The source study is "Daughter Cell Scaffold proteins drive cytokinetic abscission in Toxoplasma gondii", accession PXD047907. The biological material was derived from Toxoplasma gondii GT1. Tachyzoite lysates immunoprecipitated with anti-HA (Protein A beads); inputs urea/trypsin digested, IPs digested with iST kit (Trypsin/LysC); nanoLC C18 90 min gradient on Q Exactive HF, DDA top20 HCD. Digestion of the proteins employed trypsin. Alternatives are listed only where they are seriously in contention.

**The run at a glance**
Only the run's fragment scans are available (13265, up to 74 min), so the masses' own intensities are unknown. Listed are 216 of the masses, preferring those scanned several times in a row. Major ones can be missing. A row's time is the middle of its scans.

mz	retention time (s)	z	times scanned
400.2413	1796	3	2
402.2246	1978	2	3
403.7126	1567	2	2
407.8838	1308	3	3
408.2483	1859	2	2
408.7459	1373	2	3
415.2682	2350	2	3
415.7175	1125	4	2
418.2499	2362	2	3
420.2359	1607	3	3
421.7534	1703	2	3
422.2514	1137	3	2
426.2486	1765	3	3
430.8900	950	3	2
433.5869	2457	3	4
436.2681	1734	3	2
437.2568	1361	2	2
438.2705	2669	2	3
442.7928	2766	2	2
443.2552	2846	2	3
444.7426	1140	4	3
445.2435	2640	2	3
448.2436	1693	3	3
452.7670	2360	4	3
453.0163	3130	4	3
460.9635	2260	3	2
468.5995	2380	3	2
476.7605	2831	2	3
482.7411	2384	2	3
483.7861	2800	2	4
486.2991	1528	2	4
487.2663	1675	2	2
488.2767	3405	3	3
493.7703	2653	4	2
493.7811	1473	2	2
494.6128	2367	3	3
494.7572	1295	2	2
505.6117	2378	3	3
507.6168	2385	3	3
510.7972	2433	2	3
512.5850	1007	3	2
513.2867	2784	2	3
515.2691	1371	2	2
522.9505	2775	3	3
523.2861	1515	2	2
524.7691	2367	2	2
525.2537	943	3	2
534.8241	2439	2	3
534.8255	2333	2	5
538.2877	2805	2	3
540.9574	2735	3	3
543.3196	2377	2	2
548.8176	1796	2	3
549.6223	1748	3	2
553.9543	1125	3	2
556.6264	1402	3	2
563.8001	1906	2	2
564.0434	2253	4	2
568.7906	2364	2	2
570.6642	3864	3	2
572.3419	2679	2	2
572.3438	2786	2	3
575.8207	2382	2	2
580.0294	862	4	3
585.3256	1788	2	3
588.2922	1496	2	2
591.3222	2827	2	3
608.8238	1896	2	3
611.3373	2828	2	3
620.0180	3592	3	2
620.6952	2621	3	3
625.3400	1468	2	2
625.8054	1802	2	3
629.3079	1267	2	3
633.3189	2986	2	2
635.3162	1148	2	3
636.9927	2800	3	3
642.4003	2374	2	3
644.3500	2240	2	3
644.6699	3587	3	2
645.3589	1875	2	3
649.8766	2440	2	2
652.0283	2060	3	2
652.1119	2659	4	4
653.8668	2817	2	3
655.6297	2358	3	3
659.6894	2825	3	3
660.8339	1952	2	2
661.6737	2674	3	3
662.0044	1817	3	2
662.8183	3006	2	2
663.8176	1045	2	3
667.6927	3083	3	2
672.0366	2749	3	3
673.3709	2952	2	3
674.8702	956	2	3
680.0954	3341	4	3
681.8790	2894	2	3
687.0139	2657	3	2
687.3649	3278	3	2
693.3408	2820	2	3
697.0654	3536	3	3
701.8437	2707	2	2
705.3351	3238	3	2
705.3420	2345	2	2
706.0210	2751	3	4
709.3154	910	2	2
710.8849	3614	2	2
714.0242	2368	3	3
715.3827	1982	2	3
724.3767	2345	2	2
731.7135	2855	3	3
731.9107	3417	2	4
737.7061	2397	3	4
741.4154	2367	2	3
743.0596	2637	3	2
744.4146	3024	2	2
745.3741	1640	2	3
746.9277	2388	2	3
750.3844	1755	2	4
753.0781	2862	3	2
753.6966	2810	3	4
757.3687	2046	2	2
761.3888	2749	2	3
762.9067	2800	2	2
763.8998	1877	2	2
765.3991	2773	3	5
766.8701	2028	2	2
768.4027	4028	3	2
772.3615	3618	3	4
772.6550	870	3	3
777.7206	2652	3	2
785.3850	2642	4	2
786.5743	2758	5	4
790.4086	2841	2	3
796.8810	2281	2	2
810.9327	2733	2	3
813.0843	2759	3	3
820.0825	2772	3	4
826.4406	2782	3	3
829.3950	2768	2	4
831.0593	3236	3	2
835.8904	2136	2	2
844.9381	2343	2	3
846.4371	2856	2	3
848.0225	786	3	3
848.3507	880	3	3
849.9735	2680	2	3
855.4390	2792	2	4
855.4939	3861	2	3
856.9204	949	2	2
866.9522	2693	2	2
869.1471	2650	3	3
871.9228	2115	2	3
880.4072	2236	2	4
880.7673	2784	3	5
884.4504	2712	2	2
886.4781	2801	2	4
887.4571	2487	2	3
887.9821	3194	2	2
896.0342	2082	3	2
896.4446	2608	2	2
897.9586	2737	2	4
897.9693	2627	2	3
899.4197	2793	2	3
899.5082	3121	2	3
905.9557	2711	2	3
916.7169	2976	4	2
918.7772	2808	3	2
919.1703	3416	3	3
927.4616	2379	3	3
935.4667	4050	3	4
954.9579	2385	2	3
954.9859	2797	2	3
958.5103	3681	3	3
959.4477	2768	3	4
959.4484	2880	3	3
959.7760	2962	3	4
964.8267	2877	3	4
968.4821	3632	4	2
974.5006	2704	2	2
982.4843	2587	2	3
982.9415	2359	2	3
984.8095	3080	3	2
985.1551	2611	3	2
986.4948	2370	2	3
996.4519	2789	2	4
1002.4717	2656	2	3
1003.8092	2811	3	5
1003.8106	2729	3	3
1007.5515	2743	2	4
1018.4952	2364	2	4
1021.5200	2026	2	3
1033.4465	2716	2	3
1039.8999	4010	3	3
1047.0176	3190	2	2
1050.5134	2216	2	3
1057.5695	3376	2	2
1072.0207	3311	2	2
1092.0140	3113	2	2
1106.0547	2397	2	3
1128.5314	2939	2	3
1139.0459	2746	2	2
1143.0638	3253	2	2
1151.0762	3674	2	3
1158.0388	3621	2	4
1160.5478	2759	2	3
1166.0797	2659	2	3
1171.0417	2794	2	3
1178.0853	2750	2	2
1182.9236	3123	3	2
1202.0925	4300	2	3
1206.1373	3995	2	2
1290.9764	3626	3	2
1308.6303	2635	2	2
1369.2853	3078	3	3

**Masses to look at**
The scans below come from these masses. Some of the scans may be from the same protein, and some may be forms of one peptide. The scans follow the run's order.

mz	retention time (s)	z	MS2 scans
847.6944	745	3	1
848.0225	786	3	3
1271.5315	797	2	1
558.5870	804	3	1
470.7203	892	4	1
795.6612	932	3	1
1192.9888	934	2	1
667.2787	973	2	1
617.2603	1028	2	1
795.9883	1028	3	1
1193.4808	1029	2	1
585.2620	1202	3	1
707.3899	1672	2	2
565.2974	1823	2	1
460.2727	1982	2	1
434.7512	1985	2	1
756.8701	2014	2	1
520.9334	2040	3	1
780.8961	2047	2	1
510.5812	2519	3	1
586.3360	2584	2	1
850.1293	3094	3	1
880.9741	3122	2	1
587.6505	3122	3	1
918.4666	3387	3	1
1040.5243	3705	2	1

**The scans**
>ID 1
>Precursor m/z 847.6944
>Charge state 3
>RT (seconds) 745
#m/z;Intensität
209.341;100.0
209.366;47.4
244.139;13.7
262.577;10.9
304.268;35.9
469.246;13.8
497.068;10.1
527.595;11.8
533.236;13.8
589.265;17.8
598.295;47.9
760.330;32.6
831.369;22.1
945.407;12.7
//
Fragment annotation: b2 244.14 | b4 469.25 | y6 589.27 | b5 598.30 | y8 760.33 | y9 831.37 | y10 945.41
ID: RSPQEPSGDGGGNDAGNNAGNGGNEGR
Confidence: 90%

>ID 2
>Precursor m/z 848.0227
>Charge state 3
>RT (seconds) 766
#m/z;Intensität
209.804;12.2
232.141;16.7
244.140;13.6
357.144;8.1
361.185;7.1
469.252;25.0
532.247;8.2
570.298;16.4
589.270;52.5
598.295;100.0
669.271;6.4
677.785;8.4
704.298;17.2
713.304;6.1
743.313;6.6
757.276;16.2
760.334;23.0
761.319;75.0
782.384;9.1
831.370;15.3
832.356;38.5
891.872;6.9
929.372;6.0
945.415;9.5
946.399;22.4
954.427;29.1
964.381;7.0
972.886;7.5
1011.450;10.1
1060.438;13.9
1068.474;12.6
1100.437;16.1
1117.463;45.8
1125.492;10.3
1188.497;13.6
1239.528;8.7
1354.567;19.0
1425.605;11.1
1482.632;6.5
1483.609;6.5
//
Against scan 1, the neutral mass is about 0.98 Da heavier. Recurring here: that scan's b2, b4, b5 and y6. Moved by the same mass: that scan's y8 to 761.32, y9 to 832.36, y10 to 946.40.
Fragment annotation: y2 232.14 | b2 244.14 | internal PSGD 357.14 | y3 361.19 | b4 469.25 | y5 532.25 | a5 570.30 | y6 589.27 | b5 598.30 | b14-NH3++ 669.27 | b14++ 677.79 | y7 704.30 | b15++ 713.30 | y8-H2O 743.31 | y8 761.32 | b7 782.38 | y9 832.36 | y10-NH3 929.37 | y10 946.40 | b9 954.43 | y22-NH3++ 964.38 | y22++ 972.89 | b10 1011.45 | y11 1060.44 | b11 1068.47 | y12-NH3 1100.44 | y12 1117.46 | b12 1125.49 | y13 1188.50 | b13 1239.53 | b14 1354.57 | b15 1425.61 | b16 1482.63
ID: RSPQEPSGDGGGNDAGNNAGN[Deamidated]GGNEGR
Confidence: 98%

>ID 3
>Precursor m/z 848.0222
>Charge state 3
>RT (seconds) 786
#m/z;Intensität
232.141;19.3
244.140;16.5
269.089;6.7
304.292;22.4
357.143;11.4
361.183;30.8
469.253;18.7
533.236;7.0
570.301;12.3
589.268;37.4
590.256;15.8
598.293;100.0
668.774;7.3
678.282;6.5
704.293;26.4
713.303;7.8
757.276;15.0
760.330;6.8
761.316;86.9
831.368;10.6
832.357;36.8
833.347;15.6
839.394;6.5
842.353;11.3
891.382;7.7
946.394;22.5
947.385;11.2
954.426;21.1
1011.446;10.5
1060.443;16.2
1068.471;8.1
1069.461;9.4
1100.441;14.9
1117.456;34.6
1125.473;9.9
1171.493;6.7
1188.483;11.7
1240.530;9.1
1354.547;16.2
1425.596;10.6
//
The same precursor as scan 2 and at about the same time. The peaks in common include scan 2's y6, y7, y8, y9, y10, y11, y12 and y13.
Fragment annotation: y2 232.14 | b2 244.14 | y3 361.18 | b4 469.25 | a5 570.30 | y6 589.27 | b5 598.29 | b14-H2O++ 668.77 | y7 704.29 | b15++ 713.30 | y8 761.32 | y9 832.36 | b8 839.39 | p-NH3+++ 842.35 | b19++ 891.38 | y10 946.39 | b9 954.43 | b10 1011.45 | y11 1060.44 | b11 1068.47 | y12-NH3 1100.44 | y12 1117.46 | y13 1188.48 | b14 1354.55 | b15 1425.60
ID: RSPQEPSGDGGGNDAGNNAGN[Deamidated]GGNEGR
Confidence: 55%
Runners-up: RSPQEPSGDGGGNDAGNNAGNGGN[Deamidated]EGR [40%]
The peaks do not settle the modification site.

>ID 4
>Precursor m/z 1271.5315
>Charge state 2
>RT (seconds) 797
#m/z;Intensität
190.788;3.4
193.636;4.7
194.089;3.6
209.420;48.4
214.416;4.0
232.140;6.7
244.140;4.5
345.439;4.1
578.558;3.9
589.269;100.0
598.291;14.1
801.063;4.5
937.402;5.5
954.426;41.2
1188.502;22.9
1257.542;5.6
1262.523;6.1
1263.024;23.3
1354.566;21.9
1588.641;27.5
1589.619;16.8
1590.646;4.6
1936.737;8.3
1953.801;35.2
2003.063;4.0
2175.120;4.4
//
The same neutral mass as scan 2, at another charge. The peaks in common include scan 2's b2, b5, b9, b14, y2, y6 and y13.
Fragment annotation: y2 232.14 | b2 244.14 | y6 589.27 | b5 598.29 | b9-NH3 937.40 | b9 954.43 | y13 1188.50 | p-H2O++ 1262.52 | p-NH3++ 1263.02 | b14 1354.57 | y18 1588.64 | b21 1953.80
ID: RSPQEPSGDGGGNDAGNNAGN[Deamidated]GGNEGR
Confidence: 60%

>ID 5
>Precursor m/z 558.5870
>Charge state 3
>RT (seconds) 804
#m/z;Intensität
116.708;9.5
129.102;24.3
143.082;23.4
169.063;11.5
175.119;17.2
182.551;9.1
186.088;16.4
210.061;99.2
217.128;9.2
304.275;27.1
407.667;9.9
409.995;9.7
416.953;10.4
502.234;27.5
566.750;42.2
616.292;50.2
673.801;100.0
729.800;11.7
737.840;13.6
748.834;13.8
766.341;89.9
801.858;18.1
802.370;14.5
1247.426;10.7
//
Fragment annotation: b2 143.08 | y1 175.12 | internal GQ 186.09 | y8++ 502.23 | y9++ 566.75 | y10++ 616.29 | y11++ 673.80 | y12++ 737.84 | y13++ 766.34 | y14++ 801.86
ID: AAGQDVENEGENERR
Confidence: 99%

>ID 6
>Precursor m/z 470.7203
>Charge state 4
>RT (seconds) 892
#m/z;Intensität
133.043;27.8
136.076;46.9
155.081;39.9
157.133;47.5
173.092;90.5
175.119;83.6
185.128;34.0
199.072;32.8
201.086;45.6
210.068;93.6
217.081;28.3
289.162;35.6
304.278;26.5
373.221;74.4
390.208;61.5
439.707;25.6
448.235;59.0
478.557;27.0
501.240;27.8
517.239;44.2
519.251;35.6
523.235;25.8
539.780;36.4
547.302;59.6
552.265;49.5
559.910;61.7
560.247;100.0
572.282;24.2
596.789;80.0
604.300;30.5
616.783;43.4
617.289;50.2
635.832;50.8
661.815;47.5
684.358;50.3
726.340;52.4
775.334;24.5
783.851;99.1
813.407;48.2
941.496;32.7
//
Fragment annotation: immonium C(cam) 133.04 | a2 157.13 | y1 175.12 | b2 185.13 | y3 448.24 | y8++ 539.78 | y4 547.30 | y9++ 604.30 | y10++ 661.82 | y5 684.36 | y11++ 726.34 | y12-NH3++ 775.33 | y12++ 783.85 | y6 813.41 | y7 941.50
ID: IAEDEDEHKEHVIC[Carbamidomethyl]R
Confidence: 99%

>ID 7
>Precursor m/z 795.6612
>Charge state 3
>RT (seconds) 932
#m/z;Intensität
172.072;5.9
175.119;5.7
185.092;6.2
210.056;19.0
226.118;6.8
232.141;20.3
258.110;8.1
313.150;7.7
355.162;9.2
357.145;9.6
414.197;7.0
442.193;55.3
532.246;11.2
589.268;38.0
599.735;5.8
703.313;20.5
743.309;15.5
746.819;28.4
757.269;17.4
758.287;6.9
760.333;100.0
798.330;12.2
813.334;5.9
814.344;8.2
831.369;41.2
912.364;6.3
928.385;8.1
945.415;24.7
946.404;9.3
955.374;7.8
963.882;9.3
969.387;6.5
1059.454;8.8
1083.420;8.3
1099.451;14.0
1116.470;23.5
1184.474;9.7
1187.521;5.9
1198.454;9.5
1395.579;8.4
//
Compared with scan 1, the neutral mass is about 156.10 Da lighter. Shared peaks include scan 1's y6, y8, y9 and y10. Moved by the same mass: scan 1's b4 to 313.15 (b3 here), b5 to 442.19 (b4 here).
Fragment annotation: internal GN 172.07 | y1 175.12 | b2 185.09 | internal PQ 226.12 | y2 232.14 | y5-NH3++ 258.11 | b3 313.15 | internal PQE 355.16 | a4 414.20 | b4 442.19 | y5 532.25 | y6 589.27 | y7 703.31 | y8-NH3 743.31 | y8 760.33 | b8 798.33 | y9-NH3 814.34 | y9 831.37 | b10 912.36 | y10-NH3 928.39 | y10 945.42 | y22-NH3++ 963.88 | b11 969.39 | y11 1059.45 | b12 1083.42 | y12-NH3 1099.45 | y12 1116.47 | y13 1187.52 | b13 1198.45
ID: SPQEPSGDGGGNDAGNNAGNGGNEGR
Confidence: 99%

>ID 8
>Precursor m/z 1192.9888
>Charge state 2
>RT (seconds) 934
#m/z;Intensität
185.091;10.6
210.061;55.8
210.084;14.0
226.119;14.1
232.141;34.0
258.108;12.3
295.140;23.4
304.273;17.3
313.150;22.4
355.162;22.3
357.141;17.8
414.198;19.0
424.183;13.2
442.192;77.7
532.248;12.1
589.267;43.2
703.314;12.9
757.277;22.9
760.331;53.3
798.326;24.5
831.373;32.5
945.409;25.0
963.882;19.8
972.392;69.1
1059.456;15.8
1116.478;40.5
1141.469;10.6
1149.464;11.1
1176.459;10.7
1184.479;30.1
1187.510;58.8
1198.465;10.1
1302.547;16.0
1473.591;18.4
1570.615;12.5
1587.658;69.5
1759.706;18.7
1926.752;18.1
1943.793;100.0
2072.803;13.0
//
The same neutral mass as scan 7, in a different charge state and at about the same time. Recurring here: that scan's y6, y7, y8, y9, y10, y11, y12 and y13.
Fragment annotation: b2 185.09 | internal PQ 226.12 | y2 232.14 | internal QE 258.11 | b3-H2O 295.14 | b3 313.15 | internal PQE 355.16 | internal PSGD 357.14 | a4 414.20 | b4-H2O 424.18 | b4 442.19 | y5 532.25 | y6 589.27 | y7 703.31 | y8 760.33 | b8 798.33 | y9 831.37 | y10 945.41 | y22-NH3++ 963.88 | y22++ 972.39 | y11 1059.46 | y12 1116.48 | y25++ 1149.46 | p-NH3++ 1184.48 | y13 1187.51 | b13 1198.47 | y14 1302.55 | y16 1473.59 | y18-NH3 1570.62 | y18 1587.66 | y20 1759.71 | y22-NH3 1926.75 | y22 1943.79 | y23 2072.80
ID: SPQEPSGDGGGNDAGNNAGNGGNEGR
Confidence: 99%

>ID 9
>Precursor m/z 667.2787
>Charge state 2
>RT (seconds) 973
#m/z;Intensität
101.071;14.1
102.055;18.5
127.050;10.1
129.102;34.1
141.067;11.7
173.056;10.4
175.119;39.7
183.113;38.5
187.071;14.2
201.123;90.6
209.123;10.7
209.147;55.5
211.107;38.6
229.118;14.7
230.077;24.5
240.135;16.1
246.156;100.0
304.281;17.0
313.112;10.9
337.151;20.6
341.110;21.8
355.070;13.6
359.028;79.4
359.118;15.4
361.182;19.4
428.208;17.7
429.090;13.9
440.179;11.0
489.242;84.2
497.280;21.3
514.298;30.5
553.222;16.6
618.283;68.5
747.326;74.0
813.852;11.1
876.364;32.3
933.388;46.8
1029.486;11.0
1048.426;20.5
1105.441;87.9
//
Fragment annotation: a1 102.06 | internal GN[Deamidated] 173.06 | y1 175.12 | internal GE 187.07 | a2 201.12 | b2-H2O 211.11 | b2 229.12 | internal GN[Deamidated]G 230.08 | y2 246.16 | internal GN[Deamidated]GE 359.12 | y3 361.18 | b5-H2O 440.18 | y5 489.24 | y11++ 553.22 | y6 618.28 | y7 747.33 | y8 876.36 | y9 933.39 | y11 1105.44
ID: EVGN[Deamidated]GEEEGADAR
Confidence: 99%

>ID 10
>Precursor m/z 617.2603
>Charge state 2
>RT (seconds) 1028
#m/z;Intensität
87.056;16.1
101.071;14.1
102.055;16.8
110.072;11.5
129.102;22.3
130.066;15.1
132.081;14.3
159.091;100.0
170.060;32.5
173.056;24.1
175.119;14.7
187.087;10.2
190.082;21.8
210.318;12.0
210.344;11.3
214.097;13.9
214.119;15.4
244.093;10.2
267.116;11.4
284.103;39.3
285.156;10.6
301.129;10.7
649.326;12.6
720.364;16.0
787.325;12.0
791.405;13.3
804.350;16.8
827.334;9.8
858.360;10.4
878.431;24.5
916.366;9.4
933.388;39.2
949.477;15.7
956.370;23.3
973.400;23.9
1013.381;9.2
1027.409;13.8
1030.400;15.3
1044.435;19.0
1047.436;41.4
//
Fragment annotation: immonium N 87.06 | immonium E 102.06 | immonium W 159.09 | y2-NH3 173.06 | y2 190.08 | y3-NH3 244.09 | b2-NH3 284.10 | b2 301.13 | y7-NH3 787.33 | y7 804.35 | b6-NH3 827.33 | y8-NH3 916.37 | y8 933.39 | b7-NH3 956.37 | b7 973.40 | b8-NH3 1027.41 | y9-NH3 1030.40 | b8 1044.44 | y9 1047.44
ID: WNEEREEANG
Confidence: 99%

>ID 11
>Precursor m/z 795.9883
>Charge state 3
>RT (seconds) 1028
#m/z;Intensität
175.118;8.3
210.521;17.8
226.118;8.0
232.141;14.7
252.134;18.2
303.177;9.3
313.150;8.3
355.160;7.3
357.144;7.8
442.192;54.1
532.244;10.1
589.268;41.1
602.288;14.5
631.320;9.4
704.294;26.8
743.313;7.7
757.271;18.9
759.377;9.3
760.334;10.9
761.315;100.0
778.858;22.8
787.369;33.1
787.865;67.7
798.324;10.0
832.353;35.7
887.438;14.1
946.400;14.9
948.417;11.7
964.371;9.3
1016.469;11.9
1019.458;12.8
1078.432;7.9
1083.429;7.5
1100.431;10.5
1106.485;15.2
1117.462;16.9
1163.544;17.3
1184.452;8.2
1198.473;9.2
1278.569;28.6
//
Relative to scan 8, the neutral mass is about 0.98 Da heavier. Shared peaks include scan 8's b3, b4, b8, y2, y5 and y6. Shifted by that mass: scan 8's y7 to 704.29, y8 to 761.32, y9 to 832.35, y10 to 946.40, y12 to 1117.46.
Fragment annotation: y1 175.12 | internal PQ 226.12 | y2 232.14 | b3 313.15 | internal PQE 355.16 | b4 442.19 | y5 532.24 | y6 589.27 | y7 704.29 | y8 761.32 | b8 798.32 | y9 832.35 | y10 946.40 | y22-NH3++ 964.37 | b12 1083.43 | y12-NH3 1100.43 | y12 1117.46
ID: SPQEPSGDGGGNDAGNNAGN[Deamidated]GGNEGR
Confidence: 99%

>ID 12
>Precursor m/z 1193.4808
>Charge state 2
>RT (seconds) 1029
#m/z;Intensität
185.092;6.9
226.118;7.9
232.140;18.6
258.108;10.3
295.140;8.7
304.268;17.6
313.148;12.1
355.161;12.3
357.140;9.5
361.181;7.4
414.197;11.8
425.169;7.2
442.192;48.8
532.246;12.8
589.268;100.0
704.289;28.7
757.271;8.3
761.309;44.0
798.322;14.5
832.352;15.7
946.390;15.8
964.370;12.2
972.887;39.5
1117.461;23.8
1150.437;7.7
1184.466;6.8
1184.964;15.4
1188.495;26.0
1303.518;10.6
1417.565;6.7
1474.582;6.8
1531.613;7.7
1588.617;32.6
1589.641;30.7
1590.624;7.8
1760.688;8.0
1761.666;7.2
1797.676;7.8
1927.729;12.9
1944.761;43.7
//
The same neutral mass as scan 11, at another charge and at about the same time. Recurring here: scan 11's y2, y5, y6, y7, y8, y9, y10 and y12.
Fragment annotation: b2 185.09 | internal PQ 226.12 | y2 232.14 | internal QE 258.11 | b3-H2O 295.14 | b3 313.15 | internal PQE 355.16 | internal PSGD 357.14 | y3 361.18 | a4 414.20 | b4-NH3 425.17 | b4 442.19 | y5 532.25 | y6 589.27 | y7 704.29 | y8 761.31 | b8 798.32 | y9 832.35 | y10 946.39 | y22-NH3++ 964.37 | y22++ 972.89 | y12 1117.46 | p-H2O++ 1184.47 | p-NH3++ 1184.96 | y13 1188.50 | y14 1303.52 | y15 1417.57 | y16 1474.58 | y17 1531.61 | y18 1588.62 | y20 1760.69 | b20 1797.68 | y22-NH3 1927.73 | y22 1944.76
ID: SPQEPSGDGGGNDAGNNAGN[Deamidated]GGNEGR
Confidence: 98%

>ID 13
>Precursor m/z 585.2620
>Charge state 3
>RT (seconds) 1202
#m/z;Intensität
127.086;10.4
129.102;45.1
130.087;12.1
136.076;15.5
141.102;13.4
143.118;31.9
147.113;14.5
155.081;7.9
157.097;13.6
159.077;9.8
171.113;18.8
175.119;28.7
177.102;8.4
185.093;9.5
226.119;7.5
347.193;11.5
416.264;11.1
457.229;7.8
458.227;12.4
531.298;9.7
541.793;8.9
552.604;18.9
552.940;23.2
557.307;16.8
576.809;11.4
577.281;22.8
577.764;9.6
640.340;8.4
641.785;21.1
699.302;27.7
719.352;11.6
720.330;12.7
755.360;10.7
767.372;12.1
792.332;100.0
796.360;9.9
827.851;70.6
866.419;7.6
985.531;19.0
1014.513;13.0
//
Fragment annotation: a2 143.12 | b2 171.11 | y1 175.12 | y5++ 347.19 | y10++ 641.79 | y11++ 699.30 | y13++ 792.33 | y14++ 827.85
ID: VAGEDESEEDRQSFR
Confidence: 90%

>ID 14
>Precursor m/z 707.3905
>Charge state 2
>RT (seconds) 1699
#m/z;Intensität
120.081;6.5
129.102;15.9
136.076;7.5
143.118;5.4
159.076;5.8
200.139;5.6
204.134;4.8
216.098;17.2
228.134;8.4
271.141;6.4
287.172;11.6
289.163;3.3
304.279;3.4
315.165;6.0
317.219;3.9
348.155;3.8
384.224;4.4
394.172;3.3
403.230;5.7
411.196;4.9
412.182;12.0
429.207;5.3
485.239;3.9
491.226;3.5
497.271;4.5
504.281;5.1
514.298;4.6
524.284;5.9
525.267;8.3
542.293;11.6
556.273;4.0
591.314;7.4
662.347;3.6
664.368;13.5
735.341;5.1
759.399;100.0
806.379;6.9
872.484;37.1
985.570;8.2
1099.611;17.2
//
Fragment annotation: nothing assigned
ID: unknown

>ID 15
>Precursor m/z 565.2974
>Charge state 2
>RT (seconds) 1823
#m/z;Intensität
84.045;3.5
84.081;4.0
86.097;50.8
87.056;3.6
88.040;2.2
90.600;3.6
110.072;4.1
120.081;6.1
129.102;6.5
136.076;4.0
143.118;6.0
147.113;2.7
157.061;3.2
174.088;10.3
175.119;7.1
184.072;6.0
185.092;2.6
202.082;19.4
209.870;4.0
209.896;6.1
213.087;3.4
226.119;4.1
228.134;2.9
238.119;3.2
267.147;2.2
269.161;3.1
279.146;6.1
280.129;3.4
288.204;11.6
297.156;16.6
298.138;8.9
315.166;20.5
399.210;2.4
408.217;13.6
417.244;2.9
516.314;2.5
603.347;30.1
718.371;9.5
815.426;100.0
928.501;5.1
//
Fragment annotation: immonium E-H2O 84.05 | immonium L/I 86.10 | a1 87.06 | immonium D 88.04 | a2 174.09 | y1 175.12 | b2-H2O 184.07 | internal PD-CO 185.09 | b2 202.08 | internal PD 213.09 | y2 288.20 | b3-H2O 297.16 | b3-NH3 298.14 | b3 315.17 | y7-H2O++ 399.21 | y7++ 408.22 | y3 417.24 | y4 516.31 | y5 603.35 | y6 718.37 | y7 815.43 | y8 928.50
ID: NSLPDSVEIR
Confidence: 99%

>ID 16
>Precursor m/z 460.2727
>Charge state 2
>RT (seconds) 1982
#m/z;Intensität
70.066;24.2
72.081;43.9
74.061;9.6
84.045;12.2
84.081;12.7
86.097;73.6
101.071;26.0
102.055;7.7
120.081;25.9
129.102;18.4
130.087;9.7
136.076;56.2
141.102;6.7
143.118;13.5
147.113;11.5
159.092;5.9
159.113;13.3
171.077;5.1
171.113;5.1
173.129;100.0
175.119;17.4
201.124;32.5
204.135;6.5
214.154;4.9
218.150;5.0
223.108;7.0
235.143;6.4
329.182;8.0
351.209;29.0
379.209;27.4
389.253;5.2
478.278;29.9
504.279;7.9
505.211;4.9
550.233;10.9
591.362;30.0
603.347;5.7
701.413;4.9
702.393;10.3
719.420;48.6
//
Fragment annotation: immonium V 72.08 | a1 74.06 | immonium Q-NH3 84.05 | immonium L/I 86.10 | immonium Q 101.07 | immonium F 120.08 | a2 173.13 | y1 175.12 | b2 201.12 | b3 329.18 | y3 379.21 | y4 478.28 | y5 591.36 | y6-NH3 702.39 | y6 719.42
ID: TVQLVGFR
Confidence: 99%

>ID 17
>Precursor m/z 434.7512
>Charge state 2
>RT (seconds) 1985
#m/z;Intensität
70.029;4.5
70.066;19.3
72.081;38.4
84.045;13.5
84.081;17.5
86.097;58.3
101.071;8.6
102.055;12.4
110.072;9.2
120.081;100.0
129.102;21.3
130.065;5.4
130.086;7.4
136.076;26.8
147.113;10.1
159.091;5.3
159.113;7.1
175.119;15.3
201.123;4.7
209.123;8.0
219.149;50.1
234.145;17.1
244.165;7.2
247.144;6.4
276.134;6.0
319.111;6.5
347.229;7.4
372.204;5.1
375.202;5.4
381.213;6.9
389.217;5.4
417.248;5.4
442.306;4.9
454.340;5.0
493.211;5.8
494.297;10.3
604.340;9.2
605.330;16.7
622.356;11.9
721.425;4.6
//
Fragment annotation: immonium V 72.08 | immonium Q-NH3 84.05 | immonium K-NH3 84.08 | immonium L/I 86.10 | immonium Q 101.07 | immonium F 120.08 | y1-H2O 129.10 | y1-NH3 130.09 | y1 147.11 | internal LS 201.12 | a2 219.15 | y2 234.15 | b2 247.14 | internal QF 276.13 | y3 347.23 | b3 375.20 | internal QFL 389.22 | y4 494.30 | y5-H2O 604.34 | y5-NH3 605.33 | y5 622.36 | y6 721.43
ID: FVQFLSK
Confidence: 99%

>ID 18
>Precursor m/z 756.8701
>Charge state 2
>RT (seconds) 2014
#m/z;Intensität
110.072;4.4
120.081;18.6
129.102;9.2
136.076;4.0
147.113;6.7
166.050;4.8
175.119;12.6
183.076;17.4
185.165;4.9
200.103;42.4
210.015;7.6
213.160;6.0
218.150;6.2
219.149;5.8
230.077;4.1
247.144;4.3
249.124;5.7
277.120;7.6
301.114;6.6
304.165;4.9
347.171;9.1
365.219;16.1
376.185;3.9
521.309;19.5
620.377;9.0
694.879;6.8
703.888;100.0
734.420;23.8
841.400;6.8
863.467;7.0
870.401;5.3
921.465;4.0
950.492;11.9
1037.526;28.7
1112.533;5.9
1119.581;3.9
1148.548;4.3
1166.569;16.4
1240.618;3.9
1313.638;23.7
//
Fragment annotation: immonium F 120.08 | y1-H2O 129.10 | y1 147.11 | b2-NH3 183.08 | b2 200.10 | y2 218.15 | internal VF-CO 219.15 | internal VF 247.14 | internal FE-CO 249.12 | internal FE 277.12 | internal GVF 304.17 | b3 347.17 | y3 365.22 | y5 521.31 | y6 620.38 | y8 863.47 | y9 950.49 | y10 1037.53 | y11 1166.57 | y12 1313.64
ID: AQFESSNEVGVFAK
Confidence: 98%

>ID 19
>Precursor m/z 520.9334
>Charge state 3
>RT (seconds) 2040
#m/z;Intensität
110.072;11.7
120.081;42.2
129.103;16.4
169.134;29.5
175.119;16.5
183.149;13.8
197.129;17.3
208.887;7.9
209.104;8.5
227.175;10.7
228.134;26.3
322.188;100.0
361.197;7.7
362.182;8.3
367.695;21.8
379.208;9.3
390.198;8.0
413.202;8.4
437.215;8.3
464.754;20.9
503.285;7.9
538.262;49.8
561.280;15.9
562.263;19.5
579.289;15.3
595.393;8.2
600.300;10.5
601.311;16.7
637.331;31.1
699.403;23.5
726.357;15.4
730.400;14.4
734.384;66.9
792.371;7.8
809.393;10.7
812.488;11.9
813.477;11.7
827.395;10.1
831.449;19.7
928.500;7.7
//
Fragment annotation: immonium H 110.07 | immonium F 120.08 | internal PV-CO 169.13 | y1 175.12 | internal PV 197.13 | internal HA 209.10 | y2 322.19 | b3-H2O 361.20 | b3-NH3 362.18 | y6++ 367.70 | b3 379.21 | internal PVTD 413.20 | y3 437.22 | y4 538.26 | b5-H2O 561.28 | b5-NH3 562.26 | b5 579.29 | y5 637.33 | b6 726.36 | y6 734.38 | b7-H2O 809.39
ID: QIHAEFTPVTDFR
Confidence: 99%

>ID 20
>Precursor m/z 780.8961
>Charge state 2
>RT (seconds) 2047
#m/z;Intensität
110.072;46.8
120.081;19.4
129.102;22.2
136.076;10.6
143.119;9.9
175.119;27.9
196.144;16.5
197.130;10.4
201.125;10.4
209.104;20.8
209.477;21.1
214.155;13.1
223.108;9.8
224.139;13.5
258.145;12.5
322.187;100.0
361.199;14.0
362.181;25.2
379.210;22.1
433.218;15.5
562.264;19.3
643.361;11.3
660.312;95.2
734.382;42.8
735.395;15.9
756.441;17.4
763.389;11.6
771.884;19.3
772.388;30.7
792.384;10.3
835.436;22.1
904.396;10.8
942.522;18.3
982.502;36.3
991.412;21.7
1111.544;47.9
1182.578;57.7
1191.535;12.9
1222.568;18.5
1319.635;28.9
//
The same neutral mass as scan 19, in a different charge state and at about the same time. The peaks in common include scan 19's b3, y1, y2 and y6.
Fragment annotation: immonium H 110.07 | immonium F 120.08 | y1 175.12 | internal PV 197.13 | internal VT 201.13 | internal HA 209.10 | a2 214.16 | b2-H2O 224.14 | y2 322.19 | b3-H2O 361.20 | b3-NH3 362.18 | b3 379.21 | b4-NH3 433.22 | b5-NH3 562.26 | y6 734.38 | p-H2O++ 771.88 | p-NH3++ 772.39 | y7 835.44 | y8 982.50 | y9 1111.54 | y10 1182.58 | b11-NH3 1222.57 | y11 1319.64
ID: QIHAEFTPVTDFR
Confidence: 99%

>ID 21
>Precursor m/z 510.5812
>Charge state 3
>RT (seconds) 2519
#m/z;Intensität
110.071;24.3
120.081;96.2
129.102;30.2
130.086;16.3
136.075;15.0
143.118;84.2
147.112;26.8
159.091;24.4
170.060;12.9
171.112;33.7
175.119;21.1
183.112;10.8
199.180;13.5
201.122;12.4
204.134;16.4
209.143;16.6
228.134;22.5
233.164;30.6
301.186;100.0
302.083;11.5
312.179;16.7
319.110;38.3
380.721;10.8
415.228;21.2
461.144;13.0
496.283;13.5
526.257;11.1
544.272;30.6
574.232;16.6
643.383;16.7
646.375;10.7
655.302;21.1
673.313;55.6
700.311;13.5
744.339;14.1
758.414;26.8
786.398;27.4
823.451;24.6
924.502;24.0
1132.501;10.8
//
Fragment annotation: nothing assigned
ID: unidentified

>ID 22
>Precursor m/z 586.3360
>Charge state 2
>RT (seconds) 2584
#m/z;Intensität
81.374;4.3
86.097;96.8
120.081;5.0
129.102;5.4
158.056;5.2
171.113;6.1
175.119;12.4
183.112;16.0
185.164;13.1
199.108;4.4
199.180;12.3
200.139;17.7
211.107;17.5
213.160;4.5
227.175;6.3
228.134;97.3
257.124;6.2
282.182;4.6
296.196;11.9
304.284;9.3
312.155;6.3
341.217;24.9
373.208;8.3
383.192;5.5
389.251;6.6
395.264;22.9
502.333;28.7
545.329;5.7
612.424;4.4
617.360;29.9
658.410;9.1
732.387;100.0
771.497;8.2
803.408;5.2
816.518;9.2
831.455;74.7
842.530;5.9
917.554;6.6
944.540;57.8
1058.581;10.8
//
Fragment annotation: immonium L/I 86.10 | y1 175.12 | internal LV-CO 185.16 | a2 200.14 | b2-NH3 211.11 | internal LV 213.16 | b2 228.13 | b3 341.22 | y3 389.25 | y4 502.33 | y5 617.36 | y6 732.39 | y7 831.46 | y8 944.54 | y9 1058.58
ID: LNLVDDLTLR
Confidence: 99%

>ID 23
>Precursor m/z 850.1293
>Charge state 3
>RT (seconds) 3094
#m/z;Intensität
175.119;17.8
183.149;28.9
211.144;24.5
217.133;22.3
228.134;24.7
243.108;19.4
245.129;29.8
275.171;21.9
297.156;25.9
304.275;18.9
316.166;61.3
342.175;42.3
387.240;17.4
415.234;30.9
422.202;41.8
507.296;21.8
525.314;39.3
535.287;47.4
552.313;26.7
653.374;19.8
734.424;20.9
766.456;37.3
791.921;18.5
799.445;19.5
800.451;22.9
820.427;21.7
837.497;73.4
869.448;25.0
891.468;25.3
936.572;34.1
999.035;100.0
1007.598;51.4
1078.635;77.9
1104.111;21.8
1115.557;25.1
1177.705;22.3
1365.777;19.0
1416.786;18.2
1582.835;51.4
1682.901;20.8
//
Fragment annotation: internal PL-CO 183.15 | internal PL 211.14 | internal PF-CO 217.13 | b3 228.13 | internal AGN 243.11 | internal PF 245.13 | y3 275.17 | internal PFA 316.17 | b4 342.18 | internal PFAV 415.23 | b5-NH3 422.20 | y5 525.31 | b6-NH3 535.29 | b6 552.31 | y6 653.37 | y7 766.46 | y16++ 791.92 | y8 837.50 | y20++ 999.04 | y10 1007.60 | y11 1078.64 | y22++ 1104.11 | y12 1177.71 | y14 1365.78 | y16 1582.84
ID: VAGNPLPFAVGC[Carbamidomethyl]STVAAVALQHLAGK
Confidence: 99%

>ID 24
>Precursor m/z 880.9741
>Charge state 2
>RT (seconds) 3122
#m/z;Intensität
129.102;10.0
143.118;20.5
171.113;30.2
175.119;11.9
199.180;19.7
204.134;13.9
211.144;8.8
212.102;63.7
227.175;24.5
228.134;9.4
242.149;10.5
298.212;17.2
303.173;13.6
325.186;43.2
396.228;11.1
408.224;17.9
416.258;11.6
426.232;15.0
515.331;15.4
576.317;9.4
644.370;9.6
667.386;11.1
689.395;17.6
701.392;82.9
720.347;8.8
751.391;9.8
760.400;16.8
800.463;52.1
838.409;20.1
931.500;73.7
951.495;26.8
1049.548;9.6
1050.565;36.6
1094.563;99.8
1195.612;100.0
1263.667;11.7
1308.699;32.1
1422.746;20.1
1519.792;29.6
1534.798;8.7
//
Fragment annotation: a2 143.12 | b2 171.11 | y1 175.12 | internal PN 212.10 | internal NL 228.13 | b3 242.15 | y3 303.17 | internal PNL 325.19 | y4 416.26 | internal PNLT 426.23 | y5 515.33 | y6 644.37 | y7 701.39 | y14-H2O++ 751.39 | y14++ 760.40 | y8 800.46 | y9 931.50 | y10 1094.56 | y11 1195.61 | y12 1308.70 | y13 1422.75 | y14 1519.79
ID: AVAPNLTYMVGEVIGAR
Confidence: 99%

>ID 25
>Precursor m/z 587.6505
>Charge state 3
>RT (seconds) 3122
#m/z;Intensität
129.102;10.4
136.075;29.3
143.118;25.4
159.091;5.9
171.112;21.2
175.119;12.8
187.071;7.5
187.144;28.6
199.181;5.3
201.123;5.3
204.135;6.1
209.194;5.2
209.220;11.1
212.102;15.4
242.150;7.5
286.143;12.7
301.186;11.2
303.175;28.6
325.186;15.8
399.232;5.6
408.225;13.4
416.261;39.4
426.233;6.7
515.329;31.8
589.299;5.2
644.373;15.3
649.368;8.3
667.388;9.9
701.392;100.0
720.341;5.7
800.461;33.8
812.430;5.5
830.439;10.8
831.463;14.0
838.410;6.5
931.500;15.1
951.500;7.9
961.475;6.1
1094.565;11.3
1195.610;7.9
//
Same neutral mass as scan 24, at another charge and at about the same time. Recurring here: scan 24's y4, y5, y6, y7, y8, y9, y10 and y11.
Fragment annotation: immonium Y 136.08 | a2 143.12 | b2 171.11 | y1 175.12 | internal GE 187.07 | internal PN 212.10 | b3 242.15 | y3 303.18 | internal PNL 325.19 | y4-NH3 399.23 | y4 416.26 | internal PNLT 426.23 | y5 515.33 | y11-H2O++ 589.30 | y6 644.37 | b7-H2O 649.37 | y7 701.39 | internal PNLTYM 720.34 | y8 800.46 | b8-H2O 812.43 | b8 830.44 | y9 931.50 | b9 961.48 | y10 1094.57 | y11 1195.61
ID: AVAPNLTYMVGEVIGAR
Confidence: 99%

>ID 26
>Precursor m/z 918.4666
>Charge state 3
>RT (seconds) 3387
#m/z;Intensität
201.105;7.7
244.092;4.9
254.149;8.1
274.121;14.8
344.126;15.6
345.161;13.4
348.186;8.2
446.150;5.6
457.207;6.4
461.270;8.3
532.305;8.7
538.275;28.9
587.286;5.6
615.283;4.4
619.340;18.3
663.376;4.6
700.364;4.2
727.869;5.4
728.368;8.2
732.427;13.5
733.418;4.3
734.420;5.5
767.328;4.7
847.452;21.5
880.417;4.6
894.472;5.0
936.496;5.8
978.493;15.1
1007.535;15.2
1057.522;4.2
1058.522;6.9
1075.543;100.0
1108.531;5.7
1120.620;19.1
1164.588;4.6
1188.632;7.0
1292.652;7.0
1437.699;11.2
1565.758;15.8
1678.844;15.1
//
Fragment annotation: internal DQ 244.09 | b2 274.12 | internal PMD 344.13 | b3 345.16 | y3 348.19 | internal SDDQ 446.15 | y4 461.27 | y5 532.31 | y10++ 538.28 | b5 587.29 | internal PMDISA 615.28 | y6 619.34 | y7 732.43 | y8 847.45 | b8 936.50 | y9 978.49 | b9 1007.54 | y10-H2O 1057.52 | y10-NH3 1058.52 | y10 1075.54 | b10 1120.62 | y11 1188.63 | b13 1437.70 | b14 1565.76 | b15 1678.84
ID: LC[Carbamidomethyl]ALEVLHAISDDQLPMDISALNSK
Confidence: 99%

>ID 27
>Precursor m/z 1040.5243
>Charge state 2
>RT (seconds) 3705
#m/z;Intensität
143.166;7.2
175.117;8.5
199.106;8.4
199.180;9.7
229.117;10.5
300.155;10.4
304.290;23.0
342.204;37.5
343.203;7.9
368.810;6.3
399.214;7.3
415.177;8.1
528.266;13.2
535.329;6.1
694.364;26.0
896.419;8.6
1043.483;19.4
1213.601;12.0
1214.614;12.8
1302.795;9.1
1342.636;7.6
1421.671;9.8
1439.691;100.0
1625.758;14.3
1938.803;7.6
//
Fragment annotation: y1 175.12 | a2 199.18 | internal LD 229.12 | internal LGE 300.16 | b3 342.20 | internal DLGE 415.18 | y5 694.36 | y7 896.42 | y8 1043.48 | y10 1213.60 | y10 13C 1214.61 | y11 1342.64 | y12-H2O 1421.67 | y12 1439.69 | y14 1625.76
ID: LLDLGEPEGLFSDFSWVR
Confidence: 98%

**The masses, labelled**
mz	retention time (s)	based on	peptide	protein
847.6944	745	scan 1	RSPQEPSGDGGGNDAGNNAGNGGNEGR	GRA6
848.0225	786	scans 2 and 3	RSPQEPSGDGGGNDAGNNAGN[Deamidated]GGNEGR	GRA6
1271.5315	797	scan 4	RSPQEPSGDGGGNDAGNNAGN[Deamidated]GGNEGR (uncertain)	GRA6, if the peptide is right
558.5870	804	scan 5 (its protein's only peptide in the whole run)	AAGQDVENEGENERR	SWI2/SNF2-containing protein RAD54 (S7V3M5) (rests on one peptide)
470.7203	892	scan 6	IAEDEDEHKEHVIC[Carbamidomethyl]R	RNA helicase (S7UY91)
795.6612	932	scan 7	SPQEPSGDGGGNDAGNNAGNGGNEGR	GRA6
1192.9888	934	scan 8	SPQEPSGDGGGNDAGNNAGNGGNEGR	GRA6
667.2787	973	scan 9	EVGN[Deamidated]GEEEGADAR	Translation initiation factor sui1 protein (S7VZ44)
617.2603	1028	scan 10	WNEEREEANG	Putative U2 snRNP auxiliary factor (A0A125YHP4)
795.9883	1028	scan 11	SPQEPSGDGGGNDAGNNAGN[Deamidated]GGNEGR	GRA6
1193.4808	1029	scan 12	SPQEPSGDGGGNDAGNNAGN[Deamidated]GGNEGR	GRA6
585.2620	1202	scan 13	VAGEDESEEDRQSFR	RNA helicase (S7UY91)
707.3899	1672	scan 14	not assigned	-
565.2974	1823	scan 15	NSLPDSVEIR	EIF6
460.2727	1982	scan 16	TVQLVGFR	Putative nucleolar protein 5 (S7UUJ5)
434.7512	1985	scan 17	FVQFLSK	Translation initiation factor sui1 protein (S7VZ44)
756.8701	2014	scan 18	AQFESSNEVGVFAK	EIF6
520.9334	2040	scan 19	QIHAEFTPVTDFR	Putative U2 snRNP auxiliary factor (A0A125YHP4)
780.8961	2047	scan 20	QIHAEFTPVTDFR	Putative U2 snRNP auxiliary factor (A0A125YHP4)
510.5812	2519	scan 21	not assigned	-
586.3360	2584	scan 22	LNLVDDLTLR	EIF6
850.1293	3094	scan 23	VAGNPLPFAVGC[Carbamidomethyl]STVAAVALQHLAGK	Translation initiation factor sui1 protein (S7VZ44)
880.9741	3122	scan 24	AVAPNLTYMVGEVIGAR	Putative nucleolar protein 5 (S7UUJ5)
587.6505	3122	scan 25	AVAPNLTYMVGEVIGAR	Putative nucleolar protein 5 (S7UUJ5)
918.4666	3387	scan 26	LC[Carbamidomethyl]ALEVLHAISDDQLPMDISALNSK	Translation initiation factor sui1 protein (S7VZ44)
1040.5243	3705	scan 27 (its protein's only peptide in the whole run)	LLDLGEPEGLFSDFSWVR	Uncharacterized protein (S7UXU5) (rests on one peptide)

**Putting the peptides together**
- Scans 1, 2, 3, 7, 8, 11 and 12: 2 peptides of Dense granule protein 6 (GRA6, Q27003). These scans cover residues 177-203 of its 230 residues. Scan 4 may belong here too.
- Scans 6 and 13: 2 peptides of RNA helicase (TGGT1_260200, S7UY91). These scans cover residues 322-336 and 424-438 of its 1280 residues.
- Scans 9, 17, 23 and 26: 4 peptides of Translation initiation factor sui1 protein (TGGT1_211410, S7VZ44). These scans cover residues 176-201, 285-297, 359-383 and 421-427 of its 748 residues.
- Scans 10, 19 and 20: 2 peptides of Putative U2 snRNP auxiliary factor (TGGT1_236910, A0A125YHP4). These scans cover residues 139-151 and 245-254 of its 254 residues.
- Scans 15, 18 and 22: 3 peptides of Eukaryotic translation initiation factor 6 (EIF6, S7UJK7). These scans cover residues 20-33, 101-110 and 247-256 of its 264 residues.
- Scans 16, 24 and 25: 2 peptides of Putative nucleolar protein 5 (TGGT1_205510, S7UUJ5). These scans cover residues 211-218 and 285-301 of its 490 residues.